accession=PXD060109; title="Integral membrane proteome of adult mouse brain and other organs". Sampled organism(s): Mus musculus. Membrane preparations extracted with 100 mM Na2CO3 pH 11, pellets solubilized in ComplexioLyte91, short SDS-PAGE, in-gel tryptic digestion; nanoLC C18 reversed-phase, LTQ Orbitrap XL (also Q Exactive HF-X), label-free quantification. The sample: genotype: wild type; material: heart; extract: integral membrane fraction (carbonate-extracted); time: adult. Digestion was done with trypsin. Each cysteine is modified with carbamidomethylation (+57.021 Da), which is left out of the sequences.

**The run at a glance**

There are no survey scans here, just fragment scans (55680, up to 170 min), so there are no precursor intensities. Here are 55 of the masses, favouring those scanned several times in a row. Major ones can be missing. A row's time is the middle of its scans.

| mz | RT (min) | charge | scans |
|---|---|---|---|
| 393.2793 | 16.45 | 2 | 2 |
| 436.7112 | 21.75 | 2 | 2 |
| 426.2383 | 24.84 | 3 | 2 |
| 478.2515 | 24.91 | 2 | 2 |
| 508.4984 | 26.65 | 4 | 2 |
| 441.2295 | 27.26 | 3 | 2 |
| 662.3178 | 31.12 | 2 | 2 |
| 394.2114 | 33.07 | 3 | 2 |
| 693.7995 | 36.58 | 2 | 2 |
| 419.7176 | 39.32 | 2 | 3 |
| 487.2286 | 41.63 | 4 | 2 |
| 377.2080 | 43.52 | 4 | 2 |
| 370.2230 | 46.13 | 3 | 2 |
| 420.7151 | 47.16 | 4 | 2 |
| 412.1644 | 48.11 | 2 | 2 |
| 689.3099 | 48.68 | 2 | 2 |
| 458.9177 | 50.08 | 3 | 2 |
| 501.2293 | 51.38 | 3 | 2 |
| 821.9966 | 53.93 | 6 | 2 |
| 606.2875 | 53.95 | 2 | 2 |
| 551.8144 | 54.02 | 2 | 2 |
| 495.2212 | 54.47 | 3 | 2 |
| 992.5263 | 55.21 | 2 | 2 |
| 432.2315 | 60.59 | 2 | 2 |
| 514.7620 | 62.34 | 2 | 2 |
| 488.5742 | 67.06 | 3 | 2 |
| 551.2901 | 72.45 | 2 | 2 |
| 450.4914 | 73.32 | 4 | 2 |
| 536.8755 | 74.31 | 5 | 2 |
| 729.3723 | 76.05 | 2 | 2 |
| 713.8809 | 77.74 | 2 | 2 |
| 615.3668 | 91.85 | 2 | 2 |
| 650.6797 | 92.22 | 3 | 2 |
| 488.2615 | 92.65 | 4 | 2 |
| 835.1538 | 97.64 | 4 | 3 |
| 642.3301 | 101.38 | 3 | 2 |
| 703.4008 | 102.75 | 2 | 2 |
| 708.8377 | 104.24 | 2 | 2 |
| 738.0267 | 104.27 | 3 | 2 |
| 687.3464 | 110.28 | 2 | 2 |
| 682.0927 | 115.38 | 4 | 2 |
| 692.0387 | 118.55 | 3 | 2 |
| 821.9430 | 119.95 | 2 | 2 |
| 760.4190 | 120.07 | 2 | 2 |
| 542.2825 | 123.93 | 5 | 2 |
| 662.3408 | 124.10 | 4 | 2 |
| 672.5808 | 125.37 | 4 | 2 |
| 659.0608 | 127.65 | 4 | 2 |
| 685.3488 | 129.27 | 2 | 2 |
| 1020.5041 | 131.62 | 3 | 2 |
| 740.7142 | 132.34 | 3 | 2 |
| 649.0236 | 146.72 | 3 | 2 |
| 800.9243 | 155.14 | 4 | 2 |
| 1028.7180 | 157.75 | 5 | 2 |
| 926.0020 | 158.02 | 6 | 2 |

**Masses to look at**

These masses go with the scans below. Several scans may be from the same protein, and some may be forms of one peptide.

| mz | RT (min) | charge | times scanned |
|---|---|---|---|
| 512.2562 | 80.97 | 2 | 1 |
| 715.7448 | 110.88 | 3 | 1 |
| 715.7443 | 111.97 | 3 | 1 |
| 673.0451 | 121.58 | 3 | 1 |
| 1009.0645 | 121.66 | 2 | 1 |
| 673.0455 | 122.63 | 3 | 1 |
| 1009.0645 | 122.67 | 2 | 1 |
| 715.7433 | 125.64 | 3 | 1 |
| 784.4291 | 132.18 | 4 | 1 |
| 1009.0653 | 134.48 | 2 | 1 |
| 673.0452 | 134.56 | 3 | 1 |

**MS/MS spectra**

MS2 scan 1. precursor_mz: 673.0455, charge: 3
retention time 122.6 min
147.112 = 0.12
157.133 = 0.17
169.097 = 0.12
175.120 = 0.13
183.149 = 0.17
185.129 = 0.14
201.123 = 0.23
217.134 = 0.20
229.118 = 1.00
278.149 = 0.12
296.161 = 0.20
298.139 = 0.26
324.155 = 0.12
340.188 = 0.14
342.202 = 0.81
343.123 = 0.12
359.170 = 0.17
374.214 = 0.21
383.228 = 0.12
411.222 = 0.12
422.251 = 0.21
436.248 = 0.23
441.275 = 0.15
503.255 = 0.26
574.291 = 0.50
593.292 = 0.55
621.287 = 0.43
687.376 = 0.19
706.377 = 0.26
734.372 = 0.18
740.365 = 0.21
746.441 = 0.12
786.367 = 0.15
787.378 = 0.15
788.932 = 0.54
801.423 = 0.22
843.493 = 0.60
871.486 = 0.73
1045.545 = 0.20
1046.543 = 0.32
Ions assigned: 147.112 [y_1], 201.123 [a_2], 229.118 [b_2], 298.139 [internal T[Formyl]PA], 324.155 [internal PPT[Formyl]], 340.188 [internal EIP], 342.202 [b_3], 383.228 [internal IPTA], 411.222 [internal PAEI], 422.251 [y_8(2+)], 441.275 [b_4], 621.287 [internal PPT[Formyl]PAE], 746.441 [y_7], 788.932 [y_15(2+)], 843.493 [y_8]
Proposed peptide: VELVPPT[Formyl]PAEIPTAIQSVK (30%)
Source protein: ATP synthase F(0) complex subunit g, mitochondrial (Atp5mg, Q9CPQ8), if the peptide is right

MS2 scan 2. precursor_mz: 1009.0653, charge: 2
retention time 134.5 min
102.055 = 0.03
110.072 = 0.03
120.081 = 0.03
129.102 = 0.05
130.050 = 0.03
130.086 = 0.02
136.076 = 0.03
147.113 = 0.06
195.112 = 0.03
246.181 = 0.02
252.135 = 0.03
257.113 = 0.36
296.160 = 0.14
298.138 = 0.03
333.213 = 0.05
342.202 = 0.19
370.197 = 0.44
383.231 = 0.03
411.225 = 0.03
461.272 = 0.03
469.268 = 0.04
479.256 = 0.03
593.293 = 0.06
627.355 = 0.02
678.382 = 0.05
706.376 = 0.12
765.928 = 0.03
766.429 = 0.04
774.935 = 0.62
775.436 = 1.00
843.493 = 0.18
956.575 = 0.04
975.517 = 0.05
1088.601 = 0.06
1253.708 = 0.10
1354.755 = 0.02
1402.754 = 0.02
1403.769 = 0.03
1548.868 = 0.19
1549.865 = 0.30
Ions assigned: 102.055 [Imm-E], 129.102 [y_1-H2O], 130.086 [y_1-NH3], 147.113 [y_1], 195.112 [internal PP], 246.181 [y_2], 257.113 [b_2], 296.160 [internal PPT], 298.138 [internal PAE], 333.213 [y_3], 342.202 [a_3], 370.197 [b_3], 383.231 [internal IPTA], 411.225 [internal PAEI], 461.272 [y_4], 469.268 [b_4], 593.293 [internal PPTPAE], 627.355 [y_12(2+)], 765.928 [y_15-H2O(2+)], 766.429 [y_15-H2O(2+) 13C], 774.935 [y_15(2+)], 775.436 [y_15(2+) 13C], 843.493 [y_8], 956.575 [y_9], 1253.708 [y_12], 1354.755 [y_13], 1548.868 [y_15], 1549.865 [y_15 13C]
Proposed peptide: [Formyl]-VELVPPTPAEIPTAIQSVK (85%)
Source protein: ATP synthase F(0) complex subunit g, mitochondrial (Atp5mg, Q9CPQ8)

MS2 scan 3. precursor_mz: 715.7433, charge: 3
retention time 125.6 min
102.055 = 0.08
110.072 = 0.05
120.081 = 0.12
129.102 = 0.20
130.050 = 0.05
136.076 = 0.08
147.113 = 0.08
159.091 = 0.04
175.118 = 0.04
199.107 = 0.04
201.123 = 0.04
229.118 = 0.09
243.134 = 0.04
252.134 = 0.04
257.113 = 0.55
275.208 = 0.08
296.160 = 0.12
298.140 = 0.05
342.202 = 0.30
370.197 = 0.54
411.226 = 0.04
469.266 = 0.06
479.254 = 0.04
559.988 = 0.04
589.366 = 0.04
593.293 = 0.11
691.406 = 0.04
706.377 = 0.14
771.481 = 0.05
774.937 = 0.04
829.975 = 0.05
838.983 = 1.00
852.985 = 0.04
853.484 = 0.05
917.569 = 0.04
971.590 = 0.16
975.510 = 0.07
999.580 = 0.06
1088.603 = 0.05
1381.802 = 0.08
Ions assigned: 102.055 [Imm-E], 129.102 [y_1-H2O], 147.113 [y_1], 199.107 [internal PT], 229.118 [a_2], 243.134 [internal EL], 257.113 [b_2], 275.208 [y_2], 296.160 [internal PPT], 298.140 [internal PAE], 342.202 [a_3], 370.197 [b_3], 411.226 [internal PAEI], 469.266 [b_4], 589.366 [y_5], 593.293 [internal PPTPAE], 691.406 [y_13(2+)], 829.975 [y_16-H2O(2+)], 838.983 [y_16(2+)], 971.590 [y_9], 1381.802 [y_13]
Proposed peptide: [Formyl]-VELVPPTPAEIPTAIQSVKK (40%)
Source protein: ATP synthase F(0) complex subunit g, mitochondrial (Atp5mg, Q9CPQ8), if the peptide is right

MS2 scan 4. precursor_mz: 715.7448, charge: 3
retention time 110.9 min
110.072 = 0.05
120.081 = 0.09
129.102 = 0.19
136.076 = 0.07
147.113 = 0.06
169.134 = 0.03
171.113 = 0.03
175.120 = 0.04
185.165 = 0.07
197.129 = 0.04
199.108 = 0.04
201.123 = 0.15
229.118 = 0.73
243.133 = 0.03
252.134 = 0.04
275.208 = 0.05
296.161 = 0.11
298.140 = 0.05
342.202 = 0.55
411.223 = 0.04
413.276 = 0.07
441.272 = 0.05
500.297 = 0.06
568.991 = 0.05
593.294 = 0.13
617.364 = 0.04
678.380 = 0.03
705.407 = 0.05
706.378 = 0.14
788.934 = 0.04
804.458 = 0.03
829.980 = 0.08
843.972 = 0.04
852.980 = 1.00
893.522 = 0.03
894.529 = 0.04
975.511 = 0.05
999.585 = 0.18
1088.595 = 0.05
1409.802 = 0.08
Ions assigned: 129.102 [y_1-H2O], 147.113 [y_1], 169.134 [internal VP-CO], 171.113 [internal PT-CO], 197.129 [internal VP], 199.108 [internal PT], 201.123 [a_2], 229.118 [b_2], 243.133 [internal EL], 275.208 [y_2], 296.161 [internal PPT], 298.140 [internal PAE], 342.202 [b_3], 411.223 [internal PAEI], 413.276 [a_4], 441.272 [b_4], 500.297 [y_9(2+)], 593.294 [internal PPTPAE], 617.364 [y_5], 705.407 [y_13(2+)], 804.458 [y_15(2+)], 843.972 [y_16-H2O(2+)], 852.980 [y_16(2+)], 999.585 [y_9], 1409.802 [y_13]
Proposed peptide: VELVPPTPAEIPTAIQS[Formyl]VKK (35%)
Source protein: ATP synthase F(0) complex subunit g, mitochondrial (Atp5mg, Q9CPQ8), if the peptide is right

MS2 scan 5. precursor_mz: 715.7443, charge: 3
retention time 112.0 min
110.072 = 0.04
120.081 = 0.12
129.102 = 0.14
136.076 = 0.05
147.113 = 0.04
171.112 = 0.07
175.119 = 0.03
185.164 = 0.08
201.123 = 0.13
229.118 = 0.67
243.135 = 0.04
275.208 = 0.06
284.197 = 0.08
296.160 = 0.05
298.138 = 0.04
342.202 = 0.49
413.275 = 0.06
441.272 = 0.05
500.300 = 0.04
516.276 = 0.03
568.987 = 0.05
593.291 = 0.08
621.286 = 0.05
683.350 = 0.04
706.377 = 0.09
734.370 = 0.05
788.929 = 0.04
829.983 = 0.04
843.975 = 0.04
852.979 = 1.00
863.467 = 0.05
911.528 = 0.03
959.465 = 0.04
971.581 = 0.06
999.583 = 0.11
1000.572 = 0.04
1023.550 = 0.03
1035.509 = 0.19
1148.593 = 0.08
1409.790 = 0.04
Ions assigned: 129.102 [y_1-H2O], 147.113 [y_1], 201.123 [a_2], 229.118 [b_2], 243.135 [internal EL], 275.208 [y_2], 296.160 [internal PPT], 298.138 [internal PAE], 342.202 [b_3], 413.275 [a_4], 441.272 [b_4], 500.300 [y_9(2+)], 593.291 [internal PPTPAE], 843.975 [y_16-H2O(2+)], 852.979 [y_16(2+)], 999.583 [y_9], 1409.790 [y_13]
Proposed peptide: VELVPPTPAEIPTAIQS[Formyl]VKK (25%); else VELVPPTPAEIPT[Formyl]AIQSVKK (15%)
The peaks do not settle the modification site.
Source protein: ATP synthase F(0) complex subunit g, mitochondrial (Atp5mg, Q9CPQ8), if the peptide is right

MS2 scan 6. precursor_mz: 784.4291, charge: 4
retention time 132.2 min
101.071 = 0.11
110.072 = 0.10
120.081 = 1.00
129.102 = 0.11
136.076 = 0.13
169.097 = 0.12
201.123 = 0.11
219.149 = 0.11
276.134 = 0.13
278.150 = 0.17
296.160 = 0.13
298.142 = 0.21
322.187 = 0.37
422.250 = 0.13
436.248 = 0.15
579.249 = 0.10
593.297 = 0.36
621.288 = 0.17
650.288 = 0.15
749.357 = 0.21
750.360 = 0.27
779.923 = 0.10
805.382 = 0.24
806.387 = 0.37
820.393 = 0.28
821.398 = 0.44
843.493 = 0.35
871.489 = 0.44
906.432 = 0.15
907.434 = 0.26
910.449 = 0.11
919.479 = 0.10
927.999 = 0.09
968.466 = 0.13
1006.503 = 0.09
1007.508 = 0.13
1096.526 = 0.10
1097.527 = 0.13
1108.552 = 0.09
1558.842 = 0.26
Ions assigned: 101.071 [Imm-Q], 110.072 [Imm-H], 120.081 [Imm-F], 129.102 [y_1-H2O], 136.076 [Imm-Y], 278.150 [internal PPT-H2O], 296.160 [internal PPT], 298.142 [internal PAE], 436.248 [y_8(2+)], 593.297 [internal PPTPAE], 779.923 [b_13(2+)], 871.489 [y_8], 1558.842 [b_13]
Proposed peptide: LATFWHYAKVELVPPTPAEIPTAIQS[Formyl]VK (15%); else LATFWHYAKVELVPPTPAEIPTAIQSVK[Formyl] (10%); else LATFWHYAKVELVPPTPAEIPT[Formyl]AIQSVK (10%)
The peaks do not settle the modification site.
Source protein: ATP synthase F(0) complex subunit g, mitochondrial (Atp5mg, Q9CPQ8), if the peptide is right

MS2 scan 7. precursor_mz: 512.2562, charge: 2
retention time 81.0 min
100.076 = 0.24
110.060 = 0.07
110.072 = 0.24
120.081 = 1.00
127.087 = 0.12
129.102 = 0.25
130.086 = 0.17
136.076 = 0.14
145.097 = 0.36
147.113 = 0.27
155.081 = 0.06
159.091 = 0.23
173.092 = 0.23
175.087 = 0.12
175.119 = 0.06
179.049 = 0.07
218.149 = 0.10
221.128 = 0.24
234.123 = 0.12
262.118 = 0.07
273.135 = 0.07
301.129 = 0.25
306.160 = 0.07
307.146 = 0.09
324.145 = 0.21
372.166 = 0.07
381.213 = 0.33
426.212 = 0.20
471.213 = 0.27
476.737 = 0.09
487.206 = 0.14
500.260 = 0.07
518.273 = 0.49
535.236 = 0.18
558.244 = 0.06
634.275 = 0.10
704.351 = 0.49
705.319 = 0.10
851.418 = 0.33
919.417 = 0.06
Ions assigned: 110.072 [Imm-H], 120.081 [Imm-F], 129.102 [y_1-H2O], 130.086 [y_1-NH3], 136.076 [Imm-Y], 145.097 [a_2], 147.113 [y_1], 155.081 [b_2-H2O], 159.091 [Imm-W], 173.092 [b_2], 218.149 [y_2], 273.135 [internal HY-CO], 301.129 [internal HY], 324.145 [internal WH], 372.166 [internal HYA], 381.213 [y_3], 426.212 [y_6(2+)], 471.213 [internal FWH], 476.737 [y_7(2+)], 487.206 [internal WHY], 500.260 [y_4-H2O], 518.273 [y_4], 558.244 [internal WHYA], 634.275 [internal FWHY], 704.351 [y_5], 851.418 [y_6]
Proposed peptide: ATFWHYAK (99%)
Source protein: ATP synthase F(0) complex subunit g, mitochondrial (Atp5mg, Q9CPQ8)

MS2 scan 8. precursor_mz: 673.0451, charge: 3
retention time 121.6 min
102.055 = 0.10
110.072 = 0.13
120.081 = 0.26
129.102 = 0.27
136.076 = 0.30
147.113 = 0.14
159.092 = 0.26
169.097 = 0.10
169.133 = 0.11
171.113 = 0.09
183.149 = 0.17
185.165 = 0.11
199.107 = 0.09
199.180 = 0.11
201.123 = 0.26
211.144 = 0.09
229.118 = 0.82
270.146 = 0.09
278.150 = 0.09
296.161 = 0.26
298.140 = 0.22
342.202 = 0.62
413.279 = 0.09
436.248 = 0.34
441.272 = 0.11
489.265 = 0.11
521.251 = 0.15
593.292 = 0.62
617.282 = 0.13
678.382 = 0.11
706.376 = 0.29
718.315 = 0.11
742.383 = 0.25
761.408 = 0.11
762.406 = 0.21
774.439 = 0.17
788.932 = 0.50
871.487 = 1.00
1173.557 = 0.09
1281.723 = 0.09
Ions assigned: 102.055 [Imm-E], 129.102 [y_1-H2O], 147.113 [y_1], 169.097 [internal PA], 171.113 [internal PT-CO], 183.149 [internal IP-CO], 199.107 [internal PT], 201.123 [a_2], 211.144 [internal IP], 229.118 [b_2], 270.146 [internal TPA], 278.150 [internal PPT-H2O], 296.161 [internal PPT], 298.140 [internal PAE], 342.202 [b_3], 413.279 [a_4], 436.248 [y_8(2+)], 441.272 [b_4], 489.265 [y_4], 593.292 [internal PPTPAE], 774.439 [y_7], 788.932 [y_15(2+)], 871.487 [y_8]
Proposed peptide: VELVPPTPAEIPTAIQS[Formyl]VK (35%)
Source protein: ATP synthase F(0) complex subunit g, mitochondrial (Atp5mg, Q9CPQ8), if the peptide is right

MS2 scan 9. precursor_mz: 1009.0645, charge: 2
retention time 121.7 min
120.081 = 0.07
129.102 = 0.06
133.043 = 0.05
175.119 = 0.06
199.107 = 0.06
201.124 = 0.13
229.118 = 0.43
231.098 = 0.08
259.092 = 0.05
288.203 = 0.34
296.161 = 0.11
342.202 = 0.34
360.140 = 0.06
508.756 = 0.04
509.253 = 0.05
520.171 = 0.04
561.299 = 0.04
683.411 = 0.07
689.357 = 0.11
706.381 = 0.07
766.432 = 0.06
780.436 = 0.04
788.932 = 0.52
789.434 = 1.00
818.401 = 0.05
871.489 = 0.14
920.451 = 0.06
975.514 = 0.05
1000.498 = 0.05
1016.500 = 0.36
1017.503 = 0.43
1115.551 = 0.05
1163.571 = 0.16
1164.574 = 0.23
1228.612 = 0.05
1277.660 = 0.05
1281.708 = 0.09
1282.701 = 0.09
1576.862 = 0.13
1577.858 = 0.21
Ions assigned: 129.102 [y_1-H2O], 201.124 [a_2], 229.118 [b_2], 296.161 [internal PPT], 342.202 [b_3], 788.932 [y_15(2+)], 871.489 [y_8], 1281.708 [y_12], 1282.701 [y_12 13C], 1576.862 [y_15], 1577.858 [y_15 13C]
Proposed peptide: VELVPPTPAEIPTAIQS[Formyl]VK (25%); else VELVPPTPAEIPT[Formyl]AIQSVK (10%)
The peaks do not settle the modification site.
Source protein: ATP synthase F(0) complex subunit g, mitochondrial (Atp5mg, Q9CPQ8), if the peptide is right

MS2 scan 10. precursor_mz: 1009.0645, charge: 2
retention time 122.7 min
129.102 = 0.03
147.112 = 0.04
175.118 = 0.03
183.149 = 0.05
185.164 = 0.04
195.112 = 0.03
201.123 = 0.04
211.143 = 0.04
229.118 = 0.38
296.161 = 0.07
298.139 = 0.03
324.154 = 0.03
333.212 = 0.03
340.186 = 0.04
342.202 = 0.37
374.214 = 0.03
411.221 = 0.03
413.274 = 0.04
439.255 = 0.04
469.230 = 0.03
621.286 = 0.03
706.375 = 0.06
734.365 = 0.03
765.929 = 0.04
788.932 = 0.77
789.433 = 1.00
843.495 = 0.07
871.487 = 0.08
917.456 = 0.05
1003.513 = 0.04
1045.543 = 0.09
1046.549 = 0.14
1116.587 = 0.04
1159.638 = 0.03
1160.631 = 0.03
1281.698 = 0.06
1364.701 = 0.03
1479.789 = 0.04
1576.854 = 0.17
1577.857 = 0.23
Ions assigned: 129.102 [y_1-H2O], 147.112 [y_1], 183.149 [internal IP-CO], 195.112 [internal PP], 201.123 [a_2], 211.143 [internal IP], 229.118 [b_2], 296.161 [internal PPT], 298.139 [internal PAE], 333.212 [y_3], 340.186 [internal EIP], 342.202 [b_3], 411.221 [internal PAEI], 439.255 [internal ELVP], 469.230 [internal EIPT[Formyl]], 788.932 [y_15(2+)], 789.433 [y_15(2+) 13C], 871.487 [y_8], 1281.698 [y_12], 1479.789 [y_14], 1576.854 [y_15], 1577.857 [y_15 13C]
Proposed peptide: VELVPPTPAEIPT[Formyl]AIQSVK (30%)
Source protein: ATP synthase F(0) complex subunit g, mitochondrial (Atp5mg, Q9CPQ8), if the peptide is right

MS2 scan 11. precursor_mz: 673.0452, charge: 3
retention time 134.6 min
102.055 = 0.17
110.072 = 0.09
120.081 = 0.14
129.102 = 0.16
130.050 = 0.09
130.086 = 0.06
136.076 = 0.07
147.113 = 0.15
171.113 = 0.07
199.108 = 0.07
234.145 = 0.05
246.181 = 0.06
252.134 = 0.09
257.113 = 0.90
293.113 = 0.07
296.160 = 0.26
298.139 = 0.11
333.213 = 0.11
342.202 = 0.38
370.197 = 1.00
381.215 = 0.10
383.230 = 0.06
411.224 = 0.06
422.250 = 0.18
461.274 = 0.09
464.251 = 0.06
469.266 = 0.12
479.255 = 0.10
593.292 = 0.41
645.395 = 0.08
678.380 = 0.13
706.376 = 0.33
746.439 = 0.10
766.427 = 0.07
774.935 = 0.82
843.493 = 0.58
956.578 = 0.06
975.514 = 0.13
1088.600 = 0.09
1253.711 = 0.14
The same neutral mass as scan 2, at another charge and at about the same time. The peaks in common include that scan's y_1, y_2, y_3, y_4, y_8, y_9, y_12 and y_15(2+).
Ions assigned: 102.055 [Imm-E], 129.102 [y_1-H2O], 130.086 [y_1-NH3], 147.113 [y_1], 171.113 [internal PT-CO], 199.108 [internal PT], 246.181 [y_2], 257.113 [b_2], 296.160 [internal PPT], 298.139 [internal PAE], 333.213 [y_3], 342.202 [a_3], 370.197 [b_3], 383.230 [internal IPTA], 411.224 [internal PAEI], 422.250 [y_8(2+)], 461.274 [y_4], 464.251 [internal PPTPA], 469.266 [b_4], 593.292 [internal PPTPAE], 645.395 [y_6], 746.439 [y_7], 766.427 [y_15-NH3(2+)], 774.935 [y_15(2+)], 843.493 [y_8], 956.578 [y_9], 1253.711 [y_12]
Proposed peptide: [Formyl]-VELVPPTPAEIPTAIQSVK (85%)
Source protein: ATP synthase F(0) complex subunit g, mitochondrial (Atp5mg, Q9CPQ8)

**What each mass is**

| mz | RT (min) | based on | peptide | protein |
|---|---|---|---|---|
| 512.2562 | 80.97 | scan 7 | ATFWHYAK | Atp5mg |
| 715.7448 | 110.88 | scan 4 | VELVPPTPAEIPTAIQS[Formyl]VKK (only a guess) | Atp5mg, if the peptide is right |
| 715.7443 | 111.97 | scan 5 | VELVPPTPAEIPTAIQS[Formyl]VKK (only a guess) | Atp5mg, if the peptide is right |
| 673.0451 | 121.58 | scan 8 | VELVPPTPAEIPTAIQS[Formyl]VK (only a guess) | Atp5mg, if the peptide is right |
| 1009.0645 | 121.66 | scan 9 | VELVPPTPAEIPTAIQS[Formyl]VK (only a guess) | Atp5mg, if the peptide is right |
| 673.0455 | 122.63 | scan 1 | VELVPPT[Formyl]PAEIPTAIQSVK (only a guess) | Atp5mg, if the peptide is right |
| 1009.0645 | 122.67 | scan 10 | VELVPPTPAEIPT[Formyl]AIQSVK (only a guess) | Atp5mg, if the peptide is right |
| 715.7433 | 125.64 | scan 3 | [Formyl]-VELVPPTPAEIPTAIQSVKK (only a guess) | Atp5mg, if the peptide is right |
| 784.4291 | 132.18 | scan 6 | LATFWHYAKVELVPPTPAEIPTAIQS[Formyl]VK (only a guess) | Atp5mg, if the peptide is right |
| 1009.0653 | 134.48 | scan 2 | [Formyl]-VELVPPTPAEIPTAIQSVK | Atp5mg |
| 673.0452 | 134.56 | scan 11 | [Formyl]-VELVPPTPAEIPTAIQSVK | Atp5mg |

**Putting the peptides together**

- Scans 2, 7 and 11: 2 peptides of ATP synthase F(0) complex subunit g, mitochondrial (Atp5mg, Q9CPQ8). These scans cover residues 28-54 of its 103 residues. Scans 1, 3, 4, 5, 6, 8, 9 and 10 may belong here too.